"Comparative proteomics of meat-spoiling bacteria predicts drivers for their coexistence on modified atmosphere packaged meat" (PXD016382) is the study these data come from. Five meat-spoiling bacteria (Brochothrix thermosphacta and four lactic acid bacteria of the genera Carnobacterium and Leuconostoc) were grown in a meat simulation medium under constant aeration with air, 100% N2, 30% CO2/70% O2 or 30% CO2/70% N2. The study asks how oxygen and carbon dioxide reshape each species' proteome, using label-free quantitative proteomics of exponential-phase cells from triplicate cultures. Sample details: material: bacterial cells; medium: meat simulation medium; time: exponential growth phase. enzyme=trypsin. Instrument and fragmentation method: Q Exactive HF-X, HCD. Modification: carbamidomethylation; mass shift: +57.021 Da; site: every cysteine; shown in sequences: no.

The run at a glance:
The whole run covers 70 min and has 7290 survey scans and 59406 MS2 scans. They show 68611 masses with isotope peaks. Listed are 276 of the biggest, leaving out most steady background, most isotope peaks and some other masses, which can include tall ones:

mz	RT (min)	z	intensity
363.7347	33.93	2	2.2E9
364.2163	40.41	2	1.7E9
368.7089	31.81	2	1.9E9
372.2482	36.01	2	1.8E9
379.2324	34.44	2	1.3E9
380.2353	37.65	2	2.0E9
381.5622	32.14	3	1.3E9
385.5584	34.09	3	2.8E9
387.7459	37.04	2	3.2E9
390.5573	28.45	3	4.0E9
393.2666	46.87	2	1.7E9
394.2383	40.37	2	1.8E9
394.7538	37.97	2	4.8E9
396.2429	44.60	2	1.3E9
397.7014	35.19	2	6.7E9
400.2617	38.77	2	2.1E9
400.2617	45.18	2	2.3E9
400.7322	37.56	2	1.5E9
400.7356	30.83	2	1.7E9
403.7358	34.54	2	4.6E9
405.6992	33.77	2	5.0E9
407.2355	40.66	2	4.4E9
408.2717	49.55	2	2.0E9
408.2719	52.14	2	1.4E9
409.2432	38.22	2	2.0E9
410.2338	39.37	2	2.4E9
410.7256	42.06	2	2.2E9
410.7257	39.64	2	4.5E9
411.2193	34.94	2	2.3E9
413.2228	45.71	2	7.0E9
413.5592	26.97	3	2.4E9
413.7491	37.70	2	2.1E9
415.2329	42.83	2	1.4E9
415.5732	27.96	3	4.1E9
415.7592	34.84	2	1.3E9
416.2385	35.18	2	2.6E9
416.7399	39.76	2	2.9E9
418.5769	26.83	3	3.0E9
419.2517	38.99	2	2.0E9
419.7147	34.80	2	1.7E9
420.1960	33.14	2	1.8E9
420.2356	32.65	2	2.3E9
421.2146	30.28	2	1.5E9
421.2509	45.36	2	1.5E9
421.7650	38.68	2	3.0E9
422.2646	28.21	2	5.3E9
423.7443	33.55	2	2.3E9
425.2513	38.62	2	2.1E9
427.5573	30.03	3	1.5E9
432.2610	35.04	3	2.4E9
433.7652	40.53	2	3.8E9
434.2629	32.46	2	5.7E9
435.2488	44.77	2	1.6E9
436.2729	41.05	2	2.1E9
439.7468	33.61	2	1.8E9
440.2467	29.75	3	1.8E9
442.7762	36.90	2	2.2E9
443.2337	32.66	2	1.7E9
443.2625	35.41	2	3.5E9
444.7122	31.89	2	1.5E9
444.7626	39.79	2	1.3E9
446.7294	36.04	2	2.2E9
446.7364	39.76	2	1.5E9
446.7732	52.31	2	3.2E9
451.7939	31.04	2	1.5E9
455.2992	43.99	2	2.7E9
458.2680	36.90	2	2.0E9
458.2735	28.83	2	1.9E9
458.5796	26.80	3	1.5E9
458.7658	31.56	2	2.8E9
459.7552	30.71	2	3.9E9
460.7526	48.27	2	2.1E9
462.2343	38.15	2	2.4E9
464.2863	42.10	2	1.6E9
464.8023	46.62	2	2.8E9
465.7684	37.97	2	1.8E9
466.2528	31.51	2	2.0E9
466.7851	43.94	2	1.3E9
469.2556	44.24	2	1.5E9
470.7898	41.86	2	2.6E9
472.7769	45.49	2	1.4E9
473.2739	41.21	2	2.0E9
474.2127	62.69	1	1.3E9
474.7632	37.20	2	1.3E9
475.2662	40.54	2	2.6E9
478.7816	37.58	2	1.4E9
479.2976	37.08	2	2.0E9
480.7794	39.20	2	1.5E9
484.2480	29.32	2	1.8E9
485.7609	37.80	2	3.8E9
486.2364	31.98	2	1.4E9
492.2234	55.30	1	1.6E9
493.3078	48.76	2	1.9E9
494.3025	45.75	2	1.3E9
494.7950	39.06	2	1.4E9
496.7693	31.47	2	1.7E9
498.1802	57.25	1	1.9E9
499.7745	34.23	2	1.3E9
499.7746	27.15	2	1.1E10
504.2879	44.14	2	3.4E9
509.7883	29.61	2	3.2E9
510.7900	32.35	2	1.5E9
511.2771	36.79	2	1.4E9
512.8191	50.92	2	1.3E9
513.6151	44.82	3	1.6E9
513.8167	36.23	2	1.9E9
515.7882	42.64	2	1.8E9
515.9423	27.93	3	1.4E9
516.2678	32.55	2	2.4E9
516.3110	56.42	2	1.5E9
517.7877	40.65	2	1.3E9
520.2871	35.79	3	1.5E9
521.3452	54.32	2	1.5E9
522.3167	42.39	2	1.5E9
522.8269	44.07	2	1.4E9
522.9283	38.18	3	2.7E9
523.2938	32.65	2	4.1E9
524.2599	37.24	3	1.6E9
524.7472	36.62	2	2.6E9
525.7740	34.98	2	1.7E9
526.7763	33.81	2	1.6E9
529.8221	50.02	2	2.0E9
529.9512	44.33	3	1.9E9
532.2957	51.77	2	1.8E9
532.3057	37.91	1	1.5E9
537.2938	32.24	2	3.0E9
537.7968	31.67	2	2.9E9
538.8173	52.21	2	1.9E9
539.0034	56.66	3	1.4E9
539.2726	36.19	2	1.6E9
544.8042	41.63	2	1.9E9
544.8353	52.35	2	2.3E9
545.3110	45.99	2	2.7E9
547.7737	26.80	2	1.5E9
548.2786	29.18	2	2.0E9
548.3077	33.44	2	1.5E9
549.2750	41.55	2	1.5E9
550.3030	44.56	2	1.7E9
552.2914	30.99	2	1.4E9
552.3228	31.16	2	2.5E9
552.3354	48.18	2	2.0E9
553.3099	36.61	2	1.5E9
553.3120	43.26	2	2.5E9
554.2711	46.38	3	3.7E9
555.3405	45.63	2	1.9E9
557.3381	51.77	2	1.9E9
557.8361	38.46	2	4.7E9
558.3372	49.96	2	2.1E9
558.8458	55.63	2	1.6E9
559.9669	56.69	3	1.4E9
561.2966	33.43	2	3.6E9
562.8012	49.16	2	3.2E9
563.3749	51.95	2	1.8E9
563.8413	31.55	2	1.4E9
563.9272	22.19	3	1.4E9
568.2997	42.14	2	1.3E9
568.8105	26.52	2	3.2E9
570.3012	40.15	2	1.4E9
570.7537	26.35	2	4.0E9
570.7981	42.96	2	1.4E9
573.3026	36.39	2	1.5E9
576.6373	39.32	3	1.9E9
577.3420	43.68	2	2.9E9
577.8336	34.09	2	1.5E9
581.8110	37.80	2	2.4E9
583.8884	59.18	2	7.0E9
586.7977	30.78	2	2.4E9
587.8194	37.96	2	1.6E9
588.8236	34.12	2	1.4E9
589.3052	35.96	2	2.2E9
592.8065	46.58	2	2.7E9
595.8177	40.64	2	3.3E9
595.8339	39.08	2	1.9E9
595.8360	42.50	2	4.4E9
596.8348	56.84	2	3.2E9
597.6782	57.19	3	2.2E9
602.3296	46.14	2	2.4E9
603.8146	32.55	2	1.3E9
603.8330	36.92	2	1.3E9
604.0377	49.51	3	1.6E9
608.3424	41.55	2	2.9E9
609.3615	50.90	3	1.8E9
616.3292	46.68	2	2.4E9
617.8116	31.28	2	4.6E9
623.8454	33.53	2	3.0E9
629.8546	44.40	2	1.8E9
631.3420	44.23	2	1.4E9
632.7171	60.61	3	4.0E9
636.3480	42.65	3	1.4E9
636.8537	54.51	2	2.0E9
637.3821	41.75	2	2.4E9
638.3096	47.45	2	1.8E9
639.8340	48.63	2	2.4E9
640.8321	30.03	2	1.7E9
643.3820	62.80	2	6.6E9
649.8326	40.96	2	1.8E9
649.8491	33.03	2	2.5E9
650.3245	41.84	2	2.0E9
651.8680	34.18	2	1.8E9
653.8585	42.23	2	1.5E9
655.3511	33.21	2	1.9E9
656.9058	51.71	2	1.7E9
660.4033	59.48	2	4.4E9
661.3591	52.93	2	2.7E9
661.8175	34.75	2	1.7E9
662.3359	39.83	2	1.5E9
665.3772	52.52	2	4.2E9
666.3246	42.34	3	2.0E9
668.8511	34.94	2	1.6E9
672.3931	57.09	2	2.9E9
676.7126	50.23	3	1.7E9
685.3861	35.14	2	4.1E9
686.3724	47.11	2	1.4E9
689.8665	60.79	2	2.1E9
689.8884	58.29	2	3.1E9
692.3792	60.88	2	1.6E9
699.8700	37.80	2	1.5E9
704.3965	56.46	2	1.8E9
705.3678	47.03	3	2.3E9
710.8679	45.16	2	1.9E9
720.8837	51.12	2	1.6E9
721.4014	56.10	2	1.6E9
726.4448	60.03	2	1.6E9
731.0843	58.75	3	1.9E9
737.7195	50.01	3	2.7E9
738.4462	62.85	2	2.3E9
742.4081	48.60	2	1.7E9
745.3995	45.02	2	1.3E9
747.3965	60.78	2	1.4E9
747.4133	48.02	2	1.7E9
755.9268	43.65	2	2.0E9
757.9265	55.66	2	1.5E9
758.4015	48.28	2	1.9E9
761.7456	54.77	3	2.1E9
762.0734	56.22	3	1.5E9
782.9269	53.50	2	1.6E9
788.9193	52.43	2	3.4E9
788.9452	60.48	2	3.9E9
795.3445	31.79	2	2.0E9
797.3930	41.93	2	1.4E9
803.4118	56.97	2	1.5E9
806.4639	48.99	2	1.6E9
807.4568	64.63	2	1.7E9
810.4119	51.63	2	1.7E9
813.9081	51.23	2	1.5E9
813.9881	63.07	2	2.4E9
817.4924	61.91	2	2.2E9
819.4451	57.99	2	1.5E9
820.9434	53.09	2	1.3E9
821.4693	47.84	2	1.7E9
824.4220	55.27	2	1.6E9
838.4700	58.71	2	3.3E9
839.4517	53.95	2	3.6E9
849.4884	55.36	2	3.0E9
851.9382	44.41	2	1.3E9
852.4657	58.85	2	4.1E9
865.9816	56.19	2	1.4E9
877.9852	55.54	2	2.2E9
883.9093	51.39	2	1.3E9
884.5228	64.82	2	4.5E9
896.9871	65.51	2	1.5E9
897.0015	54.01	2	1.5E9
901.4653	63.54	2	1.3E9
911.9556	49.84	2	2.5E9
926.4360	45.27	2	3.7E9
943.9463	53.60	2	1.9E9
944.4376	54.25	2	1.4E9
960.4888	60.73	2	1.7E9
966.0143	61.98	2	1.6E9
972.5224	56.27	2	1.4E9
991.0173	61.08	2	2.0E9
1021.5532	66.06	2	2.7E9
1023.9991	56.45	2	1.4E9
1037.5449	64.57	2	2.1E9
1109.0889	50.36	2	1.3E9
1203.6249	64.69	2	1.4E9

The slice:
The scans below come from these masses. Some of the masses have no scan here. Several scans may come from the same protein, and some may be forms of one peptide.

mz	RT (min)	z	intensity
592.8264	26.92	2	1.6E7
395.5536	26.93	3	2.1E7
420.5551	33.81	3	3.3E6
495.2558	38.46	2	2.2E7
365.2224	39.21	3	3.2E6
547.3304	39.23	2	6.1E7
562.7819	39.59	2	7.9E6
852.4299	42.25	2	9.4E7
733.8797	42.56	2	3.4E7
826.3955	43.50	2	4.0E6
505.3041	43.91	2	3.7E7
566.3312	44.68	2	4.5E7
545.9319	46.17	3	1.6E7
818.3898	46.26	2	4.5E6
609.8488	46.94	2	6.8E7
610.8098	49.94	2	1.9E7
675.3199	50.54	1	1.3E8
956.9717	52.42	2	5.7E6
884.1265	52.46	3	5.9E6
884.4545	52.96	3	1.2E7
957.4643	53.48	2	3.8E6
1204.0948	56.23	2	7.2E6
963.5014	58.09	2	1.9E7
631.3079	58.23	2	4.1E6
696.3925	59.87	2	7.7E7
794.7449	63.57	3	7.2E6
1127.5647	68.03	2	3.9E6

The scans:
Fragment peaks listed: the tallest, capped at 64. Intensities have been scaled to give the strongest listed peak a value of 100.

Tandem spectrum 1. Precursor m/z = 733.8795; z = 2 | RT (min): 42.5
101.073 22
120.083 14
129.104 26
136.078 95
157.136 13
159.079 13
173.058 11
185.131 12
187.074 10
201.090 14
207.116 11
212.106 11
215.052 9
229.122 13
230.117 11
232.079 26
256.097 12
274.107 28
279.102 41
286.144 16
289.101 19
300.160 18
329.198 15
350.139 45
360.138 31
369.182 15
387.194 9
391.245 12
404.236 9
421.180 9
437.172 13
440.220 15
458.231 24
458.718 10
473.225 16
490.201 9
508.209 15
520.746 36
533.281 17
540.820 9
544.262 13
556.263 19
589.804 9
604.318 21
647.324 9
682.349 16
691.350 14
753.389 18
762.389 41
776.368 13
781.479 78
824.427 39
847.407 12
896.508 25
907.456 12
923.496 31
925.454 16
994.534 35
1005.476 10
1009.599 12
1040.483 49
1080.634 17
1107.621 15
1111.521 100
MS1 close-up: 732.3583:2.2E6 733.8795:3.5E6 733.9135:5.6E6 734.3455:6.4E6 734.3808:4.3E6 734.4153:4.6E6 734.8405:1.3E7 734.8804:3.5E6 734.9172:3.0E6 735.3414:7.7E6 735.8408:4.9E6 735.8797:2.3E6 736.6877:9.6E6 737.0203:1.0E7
Sequence: ACQLAVAAGTDYVK
Estimated confidence: 99%
Protein: Deoxyribose-phosphate aldolase (deoC, A0A1D2KKX9)
Peaks accounted for: 682.349 [y6], 753.389 [y7], 824.427 [y8], 923.496 [y9], 994.534 [y10], 1107.621 [y11], 232.079 [b2], 360.138 [b3], 473.225 [b4], 544.262 [b5], 129.104 [y1-18], 212.106 [AGT-18 internal], 230.117 [AGT internal], 256.097 [GTD-18 internal], 274.107 [GTD internal], 437.172 [GTDY internal], 101.073 [imm Q], 136.078 [imm Y]

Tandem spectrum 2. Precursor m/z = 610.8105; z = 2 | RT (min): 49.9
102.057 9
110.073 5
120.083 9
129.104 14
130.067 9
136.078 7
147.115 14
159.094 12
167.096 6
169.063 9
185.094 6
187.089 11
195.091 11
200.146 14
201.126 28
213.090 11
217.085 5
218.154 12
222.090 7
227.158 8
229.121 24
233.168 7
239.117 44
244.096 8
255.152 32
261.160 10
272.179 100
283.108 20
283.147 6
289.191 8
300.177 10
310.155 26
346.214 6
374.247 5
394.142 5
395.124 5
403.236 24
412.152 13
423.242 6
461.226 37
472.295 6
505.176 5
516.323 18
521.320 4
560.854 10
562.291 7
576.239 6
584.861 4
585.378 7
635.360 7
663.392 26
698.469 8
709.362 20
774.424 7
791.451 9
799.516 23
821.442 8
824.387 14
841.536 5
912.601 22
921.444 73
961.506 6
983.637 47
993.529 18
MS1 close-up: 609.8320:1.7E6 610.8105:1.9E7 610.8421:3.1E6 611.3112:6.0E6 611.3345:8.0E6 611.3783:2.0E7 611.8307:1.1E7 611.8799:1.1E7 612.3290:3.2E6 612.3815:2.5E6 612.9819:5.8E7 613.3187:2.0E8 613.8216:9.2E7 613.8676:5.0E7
Sequence: WIPDFTDQAK
Estimated confidence: 99%
Protein: L-lactate dehydrogenase (ldhL, A0A2X0QLU9)
Peaks accounted for: 147.115 [y1], 218.154 [y2], 346.214 [y3], 562.291 [y5], 709.362 [y6], 824.387 [y7], 921.444 [y8], 461.226 [y8^2+], 300.177 [b2], 129.104 [y1-18], 201.126 [y2-17], 272.179 [a2], 576.239 [PDFTD internal], 120.083 [imm F], 159.094 [imm W]
Further peaks fit a co-eluting peptide: VEATWNFINK, charge 2, m/z 611.33; its peaks: 229.121 [b2], 261.160 [y2], 374.247 [y3], 635.360 [y5], 821.442 [y6], 993.529 [y8]

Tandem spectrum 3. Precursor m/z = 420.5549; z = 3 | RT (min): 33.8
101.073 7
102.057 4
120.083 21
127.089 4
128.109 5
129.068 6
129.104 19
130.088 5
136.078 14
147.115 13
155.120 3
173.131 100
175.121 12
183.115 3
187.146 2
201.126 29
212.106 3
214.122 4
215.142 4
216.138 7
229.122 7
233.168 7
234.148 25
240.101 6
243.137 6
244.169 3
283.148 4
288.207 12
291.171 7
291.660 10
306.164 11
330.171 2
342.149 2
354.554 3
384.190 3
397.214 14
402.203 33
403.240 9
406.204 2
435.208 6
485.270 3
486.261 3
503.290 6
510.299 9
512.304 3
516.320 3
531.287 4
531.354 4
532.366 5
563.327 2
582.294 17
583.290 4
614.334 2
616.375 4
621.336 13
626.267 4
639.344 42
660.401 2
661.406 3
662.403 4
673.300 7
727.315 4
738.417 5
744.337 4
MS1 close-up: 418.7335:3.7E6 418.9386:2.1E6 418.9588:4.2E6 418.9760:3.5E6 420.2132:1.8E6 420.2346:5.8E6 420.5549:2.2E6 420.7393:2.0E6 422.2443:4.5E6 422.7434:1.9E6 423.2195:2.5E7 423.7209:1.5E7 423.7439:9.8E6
Sequence: NRTEGDALDLR
Estimated confidence: 90%
Protein: L-lactate dehydrogenase (ldhL, A0A2X0QLU9)
Peaks accounted for: 175.121 [y1], 288.207 [y2], 403.240 [y3], 516.320 [y4], 673.300 [b6], 744.337 [b7], 727.315 [b7-17], 102.057 [imm E]
Further peaks fit a co-eluting peptide: TVELYSK, charge 2, m/z 420.24; its peaks: 147.115 [y1], 201.126 [b2], 234.148 [y2], 330.171 [b3], 397.214 [y3], 510.299 [y4], 639.344 [y5], 738.417 [y6]

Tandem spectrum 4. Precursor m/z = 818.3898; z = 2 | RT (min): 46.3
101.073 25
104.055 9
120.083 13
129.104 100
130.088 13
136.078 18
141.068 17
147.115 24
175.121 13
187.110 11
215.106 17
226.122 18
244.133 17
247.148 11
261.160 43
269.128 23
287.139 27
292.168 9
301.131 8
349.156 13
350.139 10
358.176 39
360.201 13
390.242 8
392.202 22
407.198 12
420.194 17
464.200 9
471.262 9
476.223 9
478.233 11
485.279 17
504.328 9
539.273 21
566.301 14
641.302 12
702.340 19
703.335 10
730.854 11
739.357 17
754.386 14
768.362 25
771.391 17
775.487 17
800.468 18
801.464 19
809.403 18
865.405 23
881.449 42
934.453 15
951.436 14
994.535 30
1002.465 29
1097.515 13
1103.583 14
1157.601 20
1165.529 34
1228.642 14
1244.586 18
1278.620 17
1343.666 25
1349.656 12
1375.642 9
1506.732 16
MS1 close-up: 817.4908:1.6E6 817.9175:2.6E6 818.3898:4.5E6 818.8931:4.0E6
Sequence: GTQALYHYYFMNK
Estimated confidence: 90%
Protein: Beta-hydroxyacid dehydrogenase (Acts on 3-hydroxypropionate with NADP) (ohaC, A0A1D2LZN7)
Peaks accounted for: 147.115 [y1], 261.160 [y2], 392.202 [y3], 539.273 [y4], 702.340 [y5], 865.405 [y6], 1002.465 [y7], 1165.529 [y8], 1278.620 [y9], 1349.656 [y10], 739.357 [y11^2+], 287.139 [b3], 358.176 [b4], 471.262 [b5], 771.391 [b7], 934.453 [b8], 1097.515 [b9], 1244.586 [b10], 1375.642 [b11], 129.104 [y1-18], 130.088 [y1-17], 244.133 [y2-17], 730.854 [y11-17^2+], 141.068 [b2-18], 269.128 [b3-18], 301.131 [YH internal], 464.200 [YHY internal], 101.073 [imm Q], 104.055 [imm M], 120.083 [imm F], 136.078 [imm Y]

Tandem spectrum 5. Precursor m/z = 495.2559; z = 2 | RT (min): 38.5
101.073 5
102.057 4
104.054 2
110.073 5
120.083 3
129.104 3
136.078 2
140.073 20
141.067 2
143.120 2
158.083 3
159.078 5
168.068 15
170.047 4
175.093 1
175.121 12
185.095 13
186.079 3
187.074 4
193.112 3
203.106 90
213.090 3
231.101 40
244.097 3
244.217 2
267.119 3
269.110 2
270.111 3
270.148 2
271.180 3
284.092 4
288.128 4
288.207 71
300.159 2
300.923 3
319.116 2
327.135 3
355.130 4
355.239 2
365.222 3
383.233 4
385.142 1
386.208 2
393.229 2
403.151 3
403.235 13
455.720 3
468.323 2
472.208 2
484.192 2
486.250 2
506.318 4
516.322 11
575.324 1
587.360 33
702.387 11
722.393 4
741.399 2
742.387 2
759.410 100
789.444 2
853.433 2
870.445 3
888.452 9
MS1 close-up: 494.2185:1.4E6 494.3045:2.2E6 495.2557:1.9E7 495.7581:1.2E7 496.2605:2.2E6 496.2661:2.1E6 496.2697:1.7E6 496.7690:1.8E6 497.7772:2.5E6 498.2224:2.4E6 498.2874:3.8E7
Against scan 3, this peptide measures about 270.15 Da lighter. Shared peaks include that scan's y1, y2, y3 and y4. Shifted by that mass: scan 3's b6 to 403.151 (b4 here).
Sequence: TEGDALDLR
Estimated confidence: 99%
Protein: L-lactate dehydrogenase (ldhL, A0A2X0QLU9)
Peaks accounted for: 175.121 [y1], 288.207 [y2], 403.235 [y3], 516.322 [y4], 587.360 [y5], 702.387 [y6], 759.410 [y7], 888.452 [y8], 231.101 [b2], 403.151 [b4], 271.180 [y2-17], 386.208 [y3-17], 741.399 [y7-18], 742.387 [y7-17], 870.445 [y8-18], 213.090 [b2-18], 270.111 [b3-18], 385.142 [b4-18], 203.106 [a2], 486.250 [p-18^2+], 159.078 [EG-28 internal], 187.074 [EG internal], 244.097 [GDA internal], 300.159 [DAL internal], 102.057 [imm E]

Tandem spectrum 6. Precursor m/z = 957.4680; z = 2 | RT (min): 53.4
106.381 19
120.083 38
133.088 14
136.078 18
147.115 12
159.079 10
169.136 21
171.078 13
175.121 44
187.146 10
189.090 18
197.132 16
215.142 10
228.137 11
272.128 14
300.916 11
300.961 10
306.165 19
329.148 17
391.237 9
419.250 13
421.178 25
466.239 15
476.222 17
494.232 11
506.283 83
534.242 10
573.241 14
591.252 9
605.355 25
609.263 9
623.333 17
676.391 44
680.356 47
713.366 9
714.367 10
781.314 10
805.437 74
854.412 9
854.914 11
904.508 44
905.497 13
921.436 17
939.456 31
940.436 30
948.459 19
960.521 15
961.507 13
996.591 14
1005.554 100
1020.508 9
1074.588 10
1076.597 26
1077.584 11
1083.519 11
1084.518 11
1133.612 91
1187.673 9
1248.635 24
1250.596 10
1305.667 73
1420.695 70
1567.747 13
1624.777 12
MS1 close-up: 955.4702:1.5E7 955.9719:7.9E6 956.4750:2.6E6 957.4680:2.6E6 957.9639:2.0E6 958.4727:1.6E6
Sequence: TSTGFN[+0.9840]GDGATVEAVSLMR
Estimated confidence: 99%
Protein: Deoxyribose-phosphate aldolase (deoC, A0A1D2KKX9)
Peaks accounted for: 175.121 [y1], 306.165 [y2], 419.250 [y3], 506.283 [y4], 605.355 [y5], 676.391 [y6], 805.437 [y7], 904.508 [y8], 1005.554 [y9], 1076.597 [y10], 1133.612 [y11], 1248.635 [y12], 1305.667 [y13], 1420.695 [y14], 1624.777 [y16], 189.090 [b2], 494.232 [b5], 609.263 [b6], 781.314 [b8], 854.412 [y17-18^2+], 854.914 [y17-17^2+], 171.078 [b2-18], 272.128 [b3-18], 329.148 [b4-18], 476.222 [b5-18], 591.252 [b6-18], 466.239 [a5], 948.459 [p-18^2+], 159.079 [TG internal], 421.178 [TGFN[+0.9840] internal], 120.083 [imm F]

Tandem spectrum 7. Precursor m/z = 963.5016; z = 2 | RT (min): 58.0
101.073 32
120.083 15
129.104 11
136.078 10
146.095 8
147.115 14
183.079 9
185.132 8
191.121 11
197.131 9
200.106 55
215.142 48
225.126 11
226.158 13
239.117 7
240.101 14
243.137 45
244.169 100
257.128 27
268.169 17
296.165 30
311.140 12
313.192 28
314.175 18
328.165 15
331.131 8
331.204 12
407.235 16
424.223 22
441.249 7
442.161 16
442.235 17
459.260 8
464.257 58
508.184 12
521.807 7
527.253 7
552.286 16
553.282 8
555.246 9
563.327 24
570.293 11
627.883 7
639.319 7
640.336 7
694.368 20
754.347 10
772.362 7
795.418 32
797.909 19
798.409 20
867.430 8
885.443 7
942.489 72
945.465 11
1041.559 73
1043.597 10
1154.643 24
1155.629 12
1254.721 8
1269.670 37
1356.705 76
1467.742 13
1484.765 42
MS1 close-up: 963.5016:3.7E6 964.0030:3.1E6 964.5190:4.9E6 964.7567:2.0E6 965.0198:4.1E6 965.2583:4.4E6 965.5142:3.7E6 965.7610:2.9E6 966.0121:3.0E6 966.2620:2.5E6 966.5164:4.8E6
Sequence: ELAQQSDIVFTMVGYPK
Estimated confidence: 99%
Protein: Beta-hydroxyacid dehydrogenase (Acts on 3-hydroxypropionate with NADP) (ohaC, A0A1D2LZN7)
Peaks accounted for: 147.115 [y1], 244.169 [y2], 407.235 [y3], 464.257 [y4], 563.327 [y5], 694.368 [y6], 795.418 [y7], 942.489 [y8], 1041.559 [y9], 1154.643 [y10], 1269.670 [y11], 1356.705 [y12], 1484.765 [y13], 243.137 [b2], 314.175 [b3], 442.235 [b4], 570.293 [b5], 772.362 [b7], 885.443 [b8], 129.104 [y1-18], 226.158 [y2-18], 1467.742 [y13-17], 797.909 [y14-18^2+], 798.409 [y14-17^2+], 225.126 [b2-18], 296.165 [b3-18], 424.223 [b4-18], 552.286 [b5-18], 639.319 [b6-18], 754.347 [b7-18], 867.430 [b8-18], 215.142 [a2], 185.132 [LA internal], 200.106 [AQ internal], 257.128 [QQ internal], 313.192 [LAQ internal], 328.165 [AQQ internal], 331.131 [QSD internal], 441.249 [LAQQ internal], 101.073 [imm Q], 120.083 [imm F], 136.078 [imm Y]

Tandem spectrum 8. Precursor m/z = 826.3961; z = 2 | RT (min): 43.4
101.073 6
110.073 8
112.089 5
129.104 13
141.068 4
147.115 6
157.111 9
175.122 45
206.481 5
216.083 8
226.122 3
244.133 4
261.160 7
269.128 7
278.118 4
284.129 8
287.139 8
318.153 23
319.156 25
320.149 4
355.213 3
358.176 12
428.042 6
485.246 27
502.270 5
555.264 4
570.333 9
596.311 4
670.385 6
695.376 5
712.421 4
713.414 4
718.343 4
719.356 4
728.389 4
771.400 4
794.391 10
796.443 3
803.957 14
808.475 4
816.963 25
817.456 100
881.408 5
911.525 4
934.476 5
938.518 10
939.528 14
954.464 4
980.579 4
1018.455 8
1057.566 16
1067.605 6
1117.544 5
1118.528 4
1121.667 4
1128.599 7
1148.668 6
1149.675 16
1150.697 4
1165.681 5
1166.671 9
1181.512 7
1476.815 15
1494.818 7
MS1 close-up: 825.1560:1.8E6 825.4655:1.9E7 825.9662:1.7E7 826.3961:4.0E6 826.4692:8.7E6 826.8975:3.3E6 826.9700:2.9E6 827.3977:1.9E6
Against scan 4, the neutral mass is about 16.01 Da heavier. The peaks in common include that scan's b3, b4, b7, y1 and y2. Shifted by that mass: scan 4's y5 to 718.343, y6 to 881.408, y7 to 1018.455.
Sequence: GTQALYHYYFM[+15.9949]NK
Estimated confidence: 90%
Protein: Beta-hydroxyacid dehydrogenase (Acts on 3-hydroxypropionate with NADP) (ohaC, A0A1D2LZN7)
Peaks accounted for: 147.115 [y1], 261.160 [y2], 555.264 [y4], 718.343 [y5], 881.408 [y6], 1018.455 [y7], 1181.512 [y8], 287.139 [b3], 358.176 [b4], 771.400 [b7], 129.104 [y1-18], 244.133 [y2-17], 954.464 [y7-64], 141.068 [b2-18], 269.128 [b3-18], 794.391 [p-64^2+], 101.073 [imm Q], 110.073 [imm H]

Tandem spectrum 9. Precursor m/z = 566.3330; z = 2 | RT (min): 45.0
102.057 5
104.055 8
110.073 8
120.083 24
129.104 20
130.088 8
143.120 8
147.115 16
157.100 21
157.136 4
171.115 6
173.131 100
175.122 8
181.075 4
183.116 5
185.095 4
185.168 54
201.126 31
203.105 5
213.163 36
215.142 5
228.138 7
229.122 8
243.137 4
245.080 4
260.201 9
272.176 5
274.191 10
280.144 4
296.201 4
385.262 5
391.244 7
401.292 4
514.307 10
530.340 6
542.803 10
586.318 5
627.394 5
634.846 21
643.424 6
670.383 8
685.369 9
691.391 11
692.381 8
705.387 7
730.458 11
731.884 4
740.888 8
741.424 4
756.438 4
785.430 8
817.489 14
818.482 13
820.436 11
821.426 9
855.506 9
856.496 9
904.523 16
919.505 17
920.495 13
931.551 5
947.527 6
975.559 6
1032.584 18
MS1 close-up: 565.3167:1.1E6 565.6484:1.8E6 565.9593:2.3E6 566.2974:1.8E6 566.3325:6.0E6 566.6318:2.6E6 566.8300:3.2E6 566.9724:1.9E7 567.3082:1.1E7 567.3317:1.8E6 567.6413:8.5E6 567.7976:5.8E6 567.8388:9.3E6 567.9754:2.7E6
Sequence: VGASSSIELIR
Estimated confidence: 99%
Protein: Deoxyribose-phosphate aldolase (deoC, A0A1D2KKX9)
Peaks accounted for: 175.122 [y1], 401.292 [y3], 530.340 [y4], 643.424 [y5], 730.458 [y6], 817.489 [y7], 904.523 [y8], 975.559 [y9], 1032.584 [y10], 157.100 [b2], 228.138 [b3], 129.104 [a2], 102.057 [imm E]

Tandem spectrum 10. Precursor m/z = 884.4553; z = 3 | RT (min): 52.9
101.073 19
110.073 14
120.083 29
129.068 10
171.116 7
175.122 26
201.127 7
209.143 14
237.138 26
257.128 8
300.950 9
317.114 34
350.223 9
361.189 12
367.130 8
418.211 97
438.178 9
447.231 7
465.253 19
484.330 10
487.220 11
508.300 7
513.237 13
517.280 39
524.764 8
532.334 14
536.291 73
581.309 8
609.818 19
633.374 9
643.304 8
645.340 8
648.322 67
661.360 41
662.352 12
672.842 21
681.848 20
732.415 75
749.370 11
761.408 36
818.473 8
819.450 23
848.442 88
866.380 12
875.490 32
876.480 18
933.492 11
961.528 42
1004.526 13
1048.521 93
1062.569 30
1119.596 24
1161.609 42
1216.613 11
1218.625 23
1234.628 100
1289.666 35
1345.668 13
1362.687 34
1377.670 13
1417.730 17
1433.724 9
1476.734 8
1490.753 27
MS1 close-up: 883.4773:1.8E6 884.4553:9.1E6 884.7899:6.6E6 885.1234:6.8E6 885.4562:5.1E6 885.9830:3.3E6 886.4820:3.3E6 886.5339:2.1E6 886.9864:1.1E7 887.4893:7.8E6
Sequence: HVLDAPVSGGDIGAQN[+0.9840]GTLSIMVGGER
Estimated confidence: 99%
Protein: Beta-hydroxyacid dehydrogenase (Acts on 3-hydroxypropionate with NADP) (ohaC, A0A1D2LZN7)
Peaks accounted for: 175.122 [y1], 361.189 [y3], 418.211 [y4], 517.280 [y5], 648.322 [y6], 761.408 [y7], 848.442 [y8], 961.528 [y9], 1062.569 [y10], 1119.596 [y11], 1234.628 [y12], 1362.687 [y13], 681.848 [y13^2+], 1433.724 [y14], 1490.753 [y15], 237.138 [b2], 350.223 [b3], 465.253 [b4], 536.291 [b5], 732.415 [b7], 819.450 [b8], 933.492 [b10], 1048.521 [b11], 524.764 [b11^2+], 1161.609 [b12], 581.309 [b12^2+], 1218.625 [b13], 609.818 [b13^2+], 1289.666 [b14], 645.340 [b14^2+], 1417.730 [b15], 1216.613 [y12-18], 1345.668 [y13-17], 672.842 [y13-18^2+], 209.143 [a2], 129.068 [GA internal], 171.116 [IG internal], 201.127 [LS internal], 257.128 [GAQ internal], 317.114 [SGGD internal], 513.237 [PVSGGD internal], 101.073 [imm Q], 110.073 [imm H]

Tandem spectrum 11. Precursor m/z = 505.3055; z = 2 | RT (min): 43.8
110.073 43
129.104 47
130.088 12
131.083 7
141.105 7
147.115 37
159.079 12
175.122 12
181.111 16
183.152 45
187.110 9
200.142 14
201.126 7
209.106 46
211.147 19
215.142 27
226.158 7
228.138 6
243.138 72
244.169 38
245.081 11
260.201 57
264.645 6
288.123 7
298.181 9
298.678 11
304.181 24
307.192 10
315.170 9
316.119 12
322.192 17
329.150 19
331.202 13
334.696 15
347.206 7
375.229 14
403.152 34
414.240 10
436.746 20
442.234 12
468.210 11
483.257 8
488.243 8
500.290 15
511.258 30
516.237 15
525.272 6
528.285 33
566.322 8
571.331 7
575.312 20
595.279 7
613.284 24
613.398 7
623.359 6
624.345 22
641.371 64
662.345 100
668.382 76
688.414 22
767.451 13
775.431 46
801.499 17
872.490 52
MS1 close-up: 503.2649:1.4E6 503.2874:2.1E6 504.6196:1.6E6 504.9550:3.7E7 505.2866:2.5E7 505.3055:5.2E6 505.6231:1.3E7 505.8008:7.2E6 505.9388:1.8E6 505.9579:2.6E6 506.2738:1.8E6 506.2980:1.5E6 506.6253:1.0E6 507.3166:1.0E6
Sequence: HALPFLSPK
Estimated confidence: 90%
Protein: L-lactate dehydrogenase (ldhL, A0A2X0QLU9)
Peaks accounted for: 147.115 [y1], 244.169 [y2], 331.202 [y3], 688.414 [y6], 801.499 [y7], 209.106 [b2], 322.192 [b3], 566.322 [b5], 129.104 [y1-18], 130.088 [y1-17], 226.158 [y2-18], 304.181 [b3-18], 181.111 [a2], 298.181 [LSP internal], 110.073 [imm H]
Further peaks fit a co-eluting peptide: LEVPAPIDR, charge 2, m/z 505.30; its peaks: 175.122 [y1], 243.138 [b2], 500.290 [y4], 571.331 [y5], 668.382 [y6], 767.451 [y7]

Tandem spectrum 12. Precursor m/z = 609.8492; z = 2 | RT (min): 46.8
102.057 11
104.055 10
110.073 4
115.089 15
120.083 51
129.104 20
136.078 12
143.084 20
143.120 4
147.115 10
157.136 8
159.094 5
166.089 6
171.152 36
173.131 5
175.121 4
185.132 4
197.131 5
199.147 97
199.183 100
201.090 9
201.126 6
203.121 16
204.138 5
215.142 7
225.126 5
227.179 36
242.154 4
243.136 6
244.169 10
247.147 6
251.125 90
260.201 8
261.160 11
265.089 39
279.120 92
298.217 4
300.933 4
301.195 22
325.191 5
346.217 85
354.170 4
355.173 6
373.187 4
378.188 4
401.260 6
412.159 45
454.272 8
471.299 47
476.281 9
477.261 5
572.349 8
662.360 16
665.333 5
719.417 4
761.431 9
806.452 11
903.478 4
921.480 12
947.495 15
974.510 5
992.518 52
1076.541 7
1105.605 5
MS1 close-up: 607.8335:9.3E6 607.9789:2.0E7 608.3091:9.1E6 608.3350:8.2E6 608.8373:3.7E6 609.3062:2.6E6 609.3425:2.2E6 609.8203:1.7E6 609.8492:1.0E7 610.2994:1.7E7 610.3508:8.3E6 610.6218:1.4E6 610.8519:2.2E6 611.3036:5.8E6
Sequence: IIADSFTPLNK
Estimated confidence: 99%
Protein: L-lactate dehydrogenase (ldhL, A0A2X0QLU9)
Peaks accounted for: 147.115 [y1], 261.160 [y2], 471.299 [y4], 572.349 [y5], 719.417 [y6], 806.452 [y7], 921.480 [y8], 992.518 [y9], 1105.605 [y10], 227.179 [b2], 298.217 [b3], 129.104 [y1-18], 454.272 [y4-17], 903.478 [y8-18], 974.510 [y9-18], 199.183 [a2], 325.191 [PLN internal], 120.083 [imm F]
Further peaks fit a co-eluting peptide: AAEGEVWTDLK, charge 2, m/z 609.81; its peaks: 143.084 [b2], 260.201 [y2], 476.281 [y4], 662.360 [y5], 761.431 [y6], 947.495 [y8], 1076.541 [y9]

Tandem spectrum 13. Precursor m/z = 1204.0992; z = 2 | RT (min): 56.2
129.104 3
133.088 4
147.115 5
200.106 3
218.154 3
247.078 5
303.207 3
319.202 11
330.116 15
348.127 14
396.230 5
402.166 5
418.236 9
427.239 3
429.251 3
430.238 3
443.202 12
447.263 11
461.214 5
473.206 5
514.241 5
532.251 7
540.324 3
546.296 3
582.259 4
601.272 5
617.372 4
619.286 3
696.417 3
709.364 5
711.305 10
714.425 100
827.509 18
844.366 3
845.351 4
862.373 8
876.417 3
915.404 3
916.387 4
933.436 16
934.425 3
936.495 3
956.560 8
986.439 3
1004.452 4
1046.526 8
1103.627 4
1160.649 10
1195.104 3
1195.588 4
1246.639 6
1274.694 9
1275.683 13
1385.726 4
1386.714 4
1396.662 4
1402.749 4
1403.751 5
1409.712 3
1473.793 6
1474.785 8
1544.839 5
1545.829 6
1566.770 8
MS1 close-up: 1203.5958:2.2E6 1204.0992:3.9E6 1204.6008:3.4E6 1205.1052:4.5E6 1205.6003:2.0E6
Sequence: DMTIASNEAAQN[+0.9840]GFELPGLQTAK
Estimated confidence: 60%
Close rivals: DMTIASNEAAQNGFELPGLQTAK via the M+1 peak (40%)
A deamidated peptide is hard to tell from a heavier isotope of the unmodified one.
Protein: Beta-hydroxyacid dehydrogenase (Acts on 3-hydroxypropionate with NADP) (ohaC, A0A1D2LZN7)
Peaks accounted for under the best match: 147.115 [y1], 218.154 [y2], 319.202 [y3], 447.263 [y4], 617.372 [y6], 714.425 [y7], 827.509 [y8], 956.560 [y9], 1103.627 [y10], 1160.649 [y11], 1275.683 [y12], 1403.751 [y13], 1474.785 [y14], 247.078 [b2], 348.127 [b3], 461.214 [b4], 532.251 [b5], 619.286 [b6], 862.373 [b8], 1004.452 [b10], 129.104 [y1-18], 429.251 [y4-18], 430.238 [y4-17], 696.417 [y7-18], 1385.726 [y13-18], 1386.714 [y13-17], 330.116 [b3-18], 443.202 [b4-18], 514.241 [b5-18], 601.272 [b6-18], 844.366 [b8-18], 845.351 [b8-17], 915.404 [b9-18], 916.387 [b9-17], 986.439 [b10-18], 1195.588 [p-17^2+], 200.106 [AQ internal], 396.230 [PGLQ internal], 402.166 [ASNE internal]

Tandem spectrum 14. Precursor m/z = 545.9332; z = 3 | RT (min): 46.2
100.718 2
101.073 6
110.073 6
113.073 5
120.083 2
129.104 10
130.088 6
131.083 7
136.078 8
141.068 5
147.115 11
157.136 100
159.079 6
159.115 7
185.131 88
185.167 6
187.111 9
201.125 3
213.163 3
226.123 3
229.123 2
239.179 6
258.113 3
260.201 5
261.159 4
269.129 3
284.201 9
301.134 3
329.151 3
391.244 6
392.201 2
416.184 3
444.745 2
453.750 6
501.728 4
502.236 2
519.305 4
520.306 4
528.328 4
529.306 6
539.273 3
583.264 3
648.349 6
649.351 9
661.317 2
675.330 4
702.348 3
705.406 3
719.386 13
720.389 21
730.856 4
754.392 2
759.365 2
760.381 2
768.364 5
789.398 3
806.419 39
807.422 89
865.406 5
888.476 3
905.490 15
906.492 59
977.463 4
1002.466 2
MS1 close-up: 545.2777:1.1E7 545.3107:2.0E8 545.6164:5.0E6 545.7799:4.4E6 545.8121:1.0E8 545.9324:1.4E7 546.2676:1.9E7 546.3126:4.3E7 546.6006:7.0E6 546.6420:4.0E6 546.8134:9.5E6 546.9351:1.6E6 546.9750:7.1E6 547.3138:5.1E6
The same neutral mass as scan 4, at another charge and at about the same time. The peaks in common include scan 4's y1, y2, y3, y4, y6 and y7.
Sequence: GTQALYHYYFMNK
Estimated confidence: 90%
Protein: Beta-hydroxyacid dehydrogenase (Acts on 3-hydroxypropionate with NADP) (ohaC, A0A1D2LZN7)
Peaks accounted for: 147.115 [y1], 261.159 [y2], 131.083 [y2^2+], 392.201 [y3], 539.273 [y4], 865.406 [y6], 1002.466 [y7], 583.264 [y8^2+], 675.330 [y10^2+], 159.079 [b2], 129.104 [y1-18], 130.088 [y1-17], 141.068 [b2-18], 269.129 [b3-18], 101.073 [imm Q], 110.073 [imm H], 120.083 [imm F], 136.078 [imm Y]
Further peaks fit a co-eluting peptide: ALVSAEQMLK, charge 2, m/z 545.31; its peaks: 185.131 [b2], 260.201 [y2], 284.201 [b3], 391.244 [y3], 519.305 [y4], 648.349 [y5], 719.386 [y6], 806.419 [y7], 905.490 [y8]

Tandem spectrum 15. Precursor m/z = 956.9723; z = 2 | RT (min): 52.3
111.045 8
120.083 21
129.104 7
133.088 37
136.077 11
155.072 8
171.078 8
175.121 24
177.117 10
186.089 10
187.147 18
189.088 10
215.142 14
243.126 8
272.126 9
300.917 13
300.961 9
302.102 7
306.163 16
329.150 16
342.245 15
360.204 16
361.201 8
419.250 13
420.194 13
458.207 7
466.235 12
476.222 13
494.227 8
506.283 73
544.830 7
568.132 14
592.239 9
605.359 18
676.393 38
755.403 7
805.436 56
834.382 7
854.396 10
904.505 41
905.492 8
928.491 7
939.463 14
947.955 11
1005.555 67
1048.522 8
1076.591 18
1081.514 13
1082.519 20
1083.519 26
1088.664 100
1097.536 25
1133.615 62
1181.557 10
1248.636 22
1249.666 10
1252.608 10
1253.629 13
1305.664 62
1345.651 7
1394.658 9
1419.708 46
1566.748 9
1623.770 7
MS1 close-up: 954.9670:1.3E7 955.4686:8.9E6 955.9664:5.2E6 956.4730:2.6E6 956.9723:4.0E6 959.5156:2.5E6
Against scan 6, this peptide measures about 0.99 Da lighter. Shared peaks include scan 6's y6, y7, y8, y9, y10, y11, y12 and y13. Shifted by that mass: that scan's y14 to 1419.708.
Sequence: TSTGFNGDGATVEAVSLMR
Estimated confidence: 99%
Protein: Deoxyribose-phosphate aldolase (deoC, A0A1D2KKX9)
Peaks accounted for: 175.121 [y1], 306.163 [y2], 419.250 [y3], 506.283 [y4], 605.359 [y5], 676.393 [y6], 805.436 [y7], 904.505 [y8], 1005.555 [y9], 1076.591 [y10], 1133.615 [y11], 1248.636 [y12], 1305.664 [y13], 1419.708 [y14], 189.088 [b2], 494.227 [b5], 171.078 [b2-18], 272.126 [b3-18], 329.150 [b4-18], 476.222 [b5-18], 466.235 [a5], 947.955 [p-18^2+], 420.194 [TGFN internal], 120.083 [imm F]

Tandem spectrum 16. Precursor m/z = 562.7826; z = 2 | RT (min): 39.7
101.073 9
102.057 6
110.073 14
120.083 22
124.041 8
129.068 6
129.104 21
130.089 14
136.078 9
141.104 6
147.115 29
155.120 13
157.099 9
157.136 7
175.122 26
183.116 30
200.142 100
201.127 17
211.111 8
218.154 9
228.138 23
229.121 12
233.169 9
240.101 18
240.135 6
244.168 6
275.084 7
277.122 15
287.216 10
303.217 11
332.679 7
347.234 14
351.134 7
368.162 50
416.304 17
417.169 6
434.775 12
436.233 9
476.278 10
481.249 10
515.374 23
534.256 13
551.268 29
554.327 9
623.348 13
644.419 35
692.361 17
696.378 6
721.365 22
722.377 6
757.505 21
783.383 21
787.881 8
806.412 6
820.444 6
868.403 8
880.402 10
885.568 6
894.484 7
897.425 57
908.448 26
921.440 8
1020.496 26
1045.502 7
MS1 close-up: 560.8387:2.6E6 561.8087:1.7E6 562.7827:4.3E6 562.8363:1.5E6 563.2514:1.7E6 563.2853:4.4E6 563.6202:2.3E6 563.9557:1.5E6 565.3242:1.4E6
Sequence: NLNCFETVK
Estimated confidence: 99%
Protein: Putative hydrolase (BTBSAS_80102, A0A2X0SE46)
Peaks accounted for: 147.115 [y1], 347.234 [y3], 476.278 [y4], 623.348 [y5], 783.383 [y6], 897.425 [y7], 228.138 [b2], 129.104 [y1-18], 130.089 [y1-17], 880.402 [y7-17], 211.111 [b2-17], 200.142 [a2], 102.057 [imm E], 120.083 [imm F]

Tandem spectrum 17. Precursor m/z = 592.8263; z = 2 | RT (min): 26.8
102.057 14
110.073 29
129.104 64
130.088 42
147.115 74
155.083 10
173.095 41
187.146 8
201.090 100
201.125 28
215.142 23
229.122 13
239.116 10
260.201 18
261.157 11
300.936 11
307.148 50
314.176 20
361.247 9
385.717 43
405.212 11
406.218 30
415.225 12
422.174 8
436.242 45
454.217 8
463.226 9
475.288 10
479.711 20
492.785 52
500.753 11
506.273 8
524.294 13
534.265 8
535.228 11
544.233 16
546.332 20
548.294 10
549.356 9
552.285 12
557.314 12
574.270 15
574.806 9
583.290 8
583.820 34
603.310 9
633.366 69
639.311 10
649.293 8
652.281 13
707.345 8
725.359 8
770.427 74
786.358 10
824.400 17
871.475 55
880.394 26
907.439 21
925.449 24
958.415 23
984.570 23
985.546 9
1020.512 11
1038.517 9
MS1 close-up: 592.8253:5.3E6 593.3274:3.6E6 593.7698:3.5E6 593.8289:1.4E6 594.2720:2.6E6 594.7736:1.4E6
Sequence: AELTHSANTLK
Estimated confidence: 99%
Protein: L-lactate dehydrogenase (ldhL, A0A2X0QLU9)
Peaks accounted for: 147.115 [y1], 260.201 [y2], 361.247 [y3], 546.332 [y5], 633.366 [y6], 770.427 [y7], 385.717 [y7^2+], 871.475 [y8], 436.242 [y8^2+], 984.570 [y9], 492.785 [y9^2+], 201.090 [b2], 314.176 [b3], 415.225 [b4], 552.285 [b5], 824.400 [b8], 925.449 [b9], 463.226 [b9^2+], 129.104 [y1-18], 130.088 [y1-17], 907.439 [b9-18], 173.095 [a2], 524.294 [a5], 583.820 [p-18^2+], 187.146 [LT-28 internal], 215.142 [LT internal], 239.116 [TH internal], 102.057 [imm E], 110.073 [imm H]

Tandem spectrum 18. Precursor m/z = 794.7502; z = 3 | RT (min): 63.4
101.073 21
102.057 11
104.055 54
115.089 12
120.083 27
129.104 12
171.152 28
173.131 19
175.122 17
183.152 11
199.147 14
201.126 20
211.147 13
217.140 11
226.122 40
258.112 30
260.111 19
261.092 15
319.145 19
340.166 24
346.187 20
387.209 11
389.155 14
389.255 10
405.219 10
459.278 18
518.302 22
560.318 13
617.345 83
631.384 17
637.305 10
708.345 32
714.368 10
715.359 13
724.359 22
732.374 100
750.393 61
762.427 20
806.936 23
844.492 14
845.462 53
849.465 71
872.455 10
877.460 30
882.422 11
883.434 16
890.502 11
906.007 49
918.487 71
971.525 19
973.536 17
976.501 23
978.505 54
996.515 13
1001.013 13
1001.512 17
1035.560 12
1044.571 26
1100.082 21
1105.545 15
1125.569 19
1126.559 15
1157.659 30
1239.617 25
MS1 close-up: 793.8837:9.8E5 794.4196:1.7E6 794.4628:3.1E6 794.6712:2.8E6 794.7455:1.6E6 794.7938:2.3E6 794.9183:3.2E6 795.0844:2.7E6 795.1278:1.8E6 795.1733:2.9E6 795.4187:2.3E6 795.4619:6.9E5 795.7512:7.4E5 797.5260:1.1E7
Sequence: KMTFEAPLPQNFTDMIETLR
Estimated confidence: 90%
Protein: Pseudouridine synthase (rluD, A0A1D2LDF9)
Peaks accounted for: 175.122 [y1], 389.255 [y3], 518.302 [y4], 631.384 [y5], 762.427 [y6], 877.460 [y7], 978.505 [y8], 1125.569 [y9], 1239.617 [y10], 637.305 [b5], 708.345 [b6], 918.487 [b8], 724.359 [y12-17^2+], 1126.559 [b10-17], 340.166 [PQN internal], 101.073 [imm Q], 102.057 [imm E], 104.055 [imm M], 120.083 [imm F]

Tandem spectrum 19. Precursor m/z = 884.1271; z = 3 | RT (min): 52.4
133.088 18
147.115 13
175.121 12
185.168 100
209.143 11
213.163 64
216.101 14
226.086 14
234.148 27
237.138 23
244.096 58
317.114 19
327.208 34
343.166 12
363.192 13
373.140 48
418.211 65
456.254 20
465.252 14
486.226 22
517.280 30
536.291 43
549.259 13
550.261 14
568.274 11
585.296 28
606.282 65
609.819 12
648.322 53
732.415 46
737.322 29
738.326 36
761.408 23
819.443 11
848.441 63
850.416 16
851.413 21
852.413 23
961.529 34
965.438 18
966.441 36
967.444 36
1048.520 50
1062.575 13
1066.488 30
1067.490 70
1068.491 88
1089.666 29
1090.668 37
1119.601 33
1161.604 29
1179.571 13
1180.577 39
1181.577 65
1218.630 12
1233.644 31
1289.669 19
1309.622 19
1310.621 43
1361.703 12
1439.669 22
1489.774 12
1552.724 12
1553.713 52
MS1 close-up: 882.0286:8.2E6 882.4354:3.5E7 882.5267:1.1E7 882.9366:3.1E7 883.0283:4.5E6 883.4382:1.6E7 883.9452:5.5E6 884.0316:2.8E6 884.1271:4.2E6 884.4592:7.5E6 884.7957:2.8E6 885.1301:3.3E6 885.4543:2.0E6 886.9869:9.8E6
Compared with scan 10, this peptide measures about 0.98 Da lighter. Shared peaks include that scan's y4, y5, y6, y7, y8, y9, y10 and y11. Shifted by that mass: scan 10's y12 to 1233.644, y13 to 1361.703, y15 to 1489.774.
Sequence: HVLDAPVSGGDIGAQNGTLSIMVGGER
Estimated confidence: 99%
Protein: Beta-hydroxyacid dehydrogenase (Acts on 3-hydroxypropionate with NADP) (ohaC, A0A1D2LZN7)
Peaks accounted for: 175.121 [y1], 418.211 [y4], 517.280 [y5], 648.322 [y6], 761.408 [y7], 848.441 [y8], 961.529 [y9], 1062.575 [y10], 1119.601 [y11], 1233.644 [y12], 1361.703 [y13], 1489.774 [y15], 237.138 [b2], 465.252 [b4], 536.291 [b5], 732.415 [b7], 819.443 [b8], 1048.520 [b11], 1161.604 [b12], 1218.630 [b13], 609.819 [b13^2+], 1289.669 [b14], 209.143 [a2], 226.086 [GGE-18 internal], 244.096 [GGE internal], 317.114 [SGGD internal], 343.166 [GGDI internal]

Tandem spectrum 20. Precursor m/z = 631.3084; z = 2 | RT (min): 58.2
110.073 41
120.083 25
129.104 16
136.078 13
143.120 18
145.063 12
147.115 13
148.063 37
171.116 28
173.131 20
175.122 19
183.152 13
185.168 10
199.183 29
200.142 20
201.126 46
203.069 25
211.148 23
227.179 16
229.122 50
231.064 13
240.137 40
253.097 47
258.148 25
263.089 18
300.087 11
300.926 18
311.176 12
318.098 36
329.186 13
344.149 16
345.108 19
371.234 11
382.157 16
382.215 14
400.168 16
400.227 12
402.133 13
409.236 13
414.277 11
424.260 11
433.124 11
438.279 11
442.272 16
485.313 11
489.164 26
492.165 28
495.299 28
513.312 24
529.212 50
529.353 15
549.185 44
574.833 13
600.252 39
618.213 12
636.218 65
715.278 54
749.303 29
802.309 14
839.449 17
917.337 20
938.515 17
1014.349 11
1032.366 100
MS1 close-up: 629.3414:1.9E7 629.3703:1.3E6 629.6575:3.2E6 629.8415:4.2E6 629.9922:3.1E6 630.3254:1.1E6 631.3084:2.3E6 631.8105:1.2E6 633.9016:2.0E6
Sequence: no confident match

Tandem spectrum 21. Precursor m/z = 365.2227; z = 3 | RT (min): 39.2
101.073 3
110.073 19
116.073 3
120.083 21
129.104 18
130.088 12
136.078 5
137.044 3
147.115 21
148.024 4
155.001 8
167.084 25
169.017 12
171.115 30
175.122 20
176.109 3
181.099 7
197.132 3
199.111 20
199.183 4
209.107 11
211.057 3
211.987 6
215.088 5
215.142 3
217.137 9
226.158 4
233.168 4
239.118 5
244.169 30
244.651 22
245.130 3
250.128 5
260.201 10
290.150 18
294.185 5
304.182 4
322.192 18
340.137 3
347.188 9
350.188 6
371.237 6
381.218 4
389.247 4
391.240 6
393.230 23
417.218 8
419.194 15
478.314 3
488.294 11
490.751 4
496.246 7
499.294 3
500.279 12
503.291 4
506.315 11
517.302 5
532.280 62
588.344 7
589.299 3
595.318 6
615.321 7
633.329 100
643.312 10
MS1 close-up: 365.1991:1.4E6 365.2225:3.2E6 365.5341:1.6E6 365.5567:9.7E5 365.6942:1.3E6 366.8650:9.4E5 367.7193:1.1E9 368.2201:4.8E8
Sequence: AHLALAQELK
Estimated confidence: 99%
Protein: Pseudouridine synthase (rluD, A0A1D2LDF9)
Peaks accounted for: 147.115 [y1], 260.201 [y2], 389.247 [y3], 517.302 [y4], 588.344 [y5], 209.107 [b2], 322.192 [b3], 393.230 [b4], 506.315 [b5], 129.104 [y1-18], 130.088 [y1-17], 371.237 [y3-18], 499.294 [y4-18], 500.279 [y4-17], 304.182 [b3-18], 101.073 [imm Q], 110.073 [imm H]

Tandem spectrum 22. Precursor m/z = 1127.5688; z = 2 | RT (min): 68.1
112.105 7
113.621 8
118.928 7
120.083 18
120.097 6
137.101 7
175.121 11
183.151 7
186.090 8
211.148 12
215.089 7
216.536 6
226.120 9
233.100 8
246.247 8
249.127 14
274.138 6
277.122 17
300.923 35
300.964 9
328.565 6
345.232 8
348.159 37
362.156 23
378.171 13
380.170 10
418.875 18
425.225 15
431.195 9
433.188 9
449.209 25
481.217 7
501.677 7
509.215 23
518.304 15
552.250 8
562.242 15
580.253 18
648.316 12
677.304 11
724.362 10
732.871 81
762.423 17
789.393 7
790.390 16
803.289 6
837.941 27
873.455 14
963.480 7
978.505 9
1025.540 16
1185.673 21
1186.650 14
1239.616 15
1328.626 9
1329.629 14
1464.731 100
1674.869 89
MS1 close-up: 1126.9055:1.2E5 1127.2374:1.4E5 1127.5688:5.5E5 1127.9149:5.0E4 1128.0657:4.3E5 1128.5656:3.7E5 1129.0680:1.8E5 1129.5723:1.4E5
Relative to scan 18, the neutral mass is about 128.11 Da lighter. Recurring here: that scan's y1, y4, y6, y8 and y10. Moved by the same mass: scan 18's b6 to 580.253 (b5 here), b8 to 790.390 (b7 here).
Sequence: MTFEAPLPQNFTDMIETLR
Estimated confidence: 99%
Protein: Pseudouridine synthase (rluD, A0A1D2LDF9)
Peaks accounted for: 175.121 [y1], 518.304 [y4], 762.423 [y6], 978.505 [y8], 1239.616 [y10], 1464.731 [y12], 732.871 [y12^2+], 1674.869 [y14], 837.941 [y14^2+], 873.455 [y15^2+], 233.100 [b2], 380.170 [b3], 509.215 [b4], 580.253 [b5], 677.304 [b6], 790.390 [b7], 724.362 [y12-17^2+], 215.089 [b2-18], 362.156 [b3-18], 562.242 [b5-18], 481.217 [a4], 183.151 [PL-28 internal], 211.148 [PL internal], 226.120 [PQ internal], 249.127 [TF internal], 277.122 [FE internal], 348.159 [FEA internal], 378.171 [TFE internal], 449.209 [TFEA internal], 120.083 [imm F]

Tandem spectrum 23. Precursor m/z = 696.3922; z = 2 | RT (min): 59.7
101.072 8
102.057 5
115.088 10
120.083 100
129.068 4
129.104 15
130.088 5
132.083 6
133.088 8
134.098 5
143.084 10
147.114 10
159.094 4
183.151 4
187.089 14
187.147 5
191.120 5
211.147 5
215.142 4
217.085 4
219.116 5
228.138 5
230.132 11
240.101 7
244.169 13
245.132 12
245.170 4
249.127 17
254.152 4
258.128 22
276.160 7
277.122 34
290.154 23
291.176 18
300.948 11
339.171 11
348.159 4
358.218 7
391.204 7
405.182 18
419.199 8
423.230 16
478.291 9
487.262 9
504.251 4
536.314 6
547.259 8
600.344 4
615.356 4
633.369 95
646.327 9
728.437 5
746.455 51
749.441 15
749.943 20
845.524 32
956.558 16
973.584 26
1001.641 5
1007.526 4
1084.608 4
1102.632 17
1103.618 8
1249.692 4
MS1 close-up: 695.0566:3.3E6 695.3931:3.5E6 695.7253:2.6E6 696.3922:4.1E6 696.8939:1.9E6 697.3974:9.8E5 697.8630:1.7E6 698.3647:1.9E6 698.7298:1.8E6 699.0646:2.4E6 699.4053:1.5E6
Sequence: AAFEQVLPLFEK
Estimated confidence: 99%
Protein: Beta-hydroxyacid dehydrogenase (Acts on 3-hydroxypropionate with NADP) (ohaC, A0A1D2LZN7)
Peaks accounted for: 147.114 [y1], 276.160 [y2], 423.230 [y3], 536.314 [y4], 633.369 [y5], 746.455 [y6], 845.524 [y7], 973.584 [y8], 1102.632 [y9], 1249.692 [y10], 143.084 [b2], 290.154 [b3], 419.199 [b4], 547.259 [b5], 646.327 [b6], 129.104 [y1-18], 130.088 [y1-17], 615.356 [y5-18], 728.437 [y6-18], 956.558 [y8-17], 478.291 [y8-18^2+], 1084.608 [y9-18], 115.088 [a2], 391.204 [a4], 183.151 [LP-28 internal], 191.120 [AF-28 internal], 211.147 [LP internal], 219.116 [AF internal], 228.138 [QV internal], 249.127 [FE-28 internal], 277.122 [FE internal], 348.159 [AFE internal], 358.218 [PLF internal], 405.182 [FEQ internal], 487.262 [PLFE internal], 504.251 [FEQV internal], 101.072 [imm Q], 102.057 [imm E], 120.083 [imm F]

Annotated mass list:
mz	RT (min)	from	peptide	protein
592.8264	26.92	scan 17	AELTHSANTLK	ldhL
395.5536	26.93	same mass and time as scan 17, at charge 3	AELTHSANTLK	ldhL
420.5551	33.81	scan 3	NRTEGDALDLR	ldhL
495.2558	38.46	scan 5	TEGDALDLR	ldhL
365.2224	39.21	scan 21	AHLALAQELK	rluD
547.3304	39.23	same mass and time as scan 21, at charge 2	AHLALAQELK	rluD
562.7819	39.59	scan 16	NLNCFETVK	Putative hydrolase (A0A2X0SE46)
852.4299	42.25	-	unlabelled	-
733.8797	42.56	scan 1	ACQLAVAAGTDYVK	deoC
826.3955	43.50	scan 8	GTQALYHYYFM[+15.9949]NK	ohaC
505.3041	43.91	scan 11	HALPFLSPK	ldhL
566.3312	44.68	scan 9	VGASSSIELIR	deoC
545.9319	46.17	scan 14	GTQALYHYYFMNK	ohaC
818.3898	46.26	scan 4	GTQALYHYYFMNK	ohaC
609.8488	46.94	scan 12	IIADSFTPLNK	ldhL
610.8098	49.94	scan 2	WIPDFTDQAK	ldhL
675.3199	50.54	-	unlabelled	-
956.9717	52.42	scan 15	TSTGFNGDGATVEAVSLMR	deoC
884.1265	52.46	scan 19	HVLDAPVSGGDIGAQNGTLSIMVGGER	ohaC
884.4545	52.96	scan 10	HVLDAPVSGGDIGAQN[+0.9840]GTLSIMVGGER	ohaC
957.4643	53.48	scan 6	TSTGFN[+0.9840]GDGATVEAVSLMR	deoC
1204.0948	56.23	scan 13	DMTIASNEAAQN[+0.9840]GFELPGLQTAK (uncertain)	ohaC
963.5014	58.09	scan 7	ELAQQSDIVFTMVGYPK	ohaC
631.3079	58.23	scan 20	unlabelled	-
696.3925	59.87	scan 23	AAFEQVLPLFEK	ohaC
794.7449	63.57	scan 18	KMTFEAPLPQNFTDMIETLR	rluD
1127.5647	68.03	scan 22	MTFEAPLPQNFTDMIETLR	rluD

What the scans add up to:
- Scans 1, 6, 9 and 15: 3 peptides of Deoxyribose-phosphate aldolase (deoC, A0A1D2KKX9). These scans cover residues 140-172 and 204-214 of its 214 residues.
- Scans 2, 3, 5, 11, 12 and 17: 6 peptides of L-lactate dehydrogenase (ldhL, A0A2X0QLU9). These scans cover residues 42-61, 199-208, 295-305 and 307-317 of its 317 residues.
- Scans 4, 7, 8, 10, 13, 14, 19 and 23: 5 peptides of Beta-hydroxyacid dehydrogenase (Acts on 3-hydroxypropionate with NADP) (ohaC, A0A1D2LZN7). These scans cover residues 53-69, 115-153, 240-262 and 277-289 of its 289 residues.
- Scans 18, 21 and 22: 3 peptides of Pseudouridine synthase (rluD, A0A1D2LDF9). These scans cover residues 153-162 and 281-300 of its 310 residues.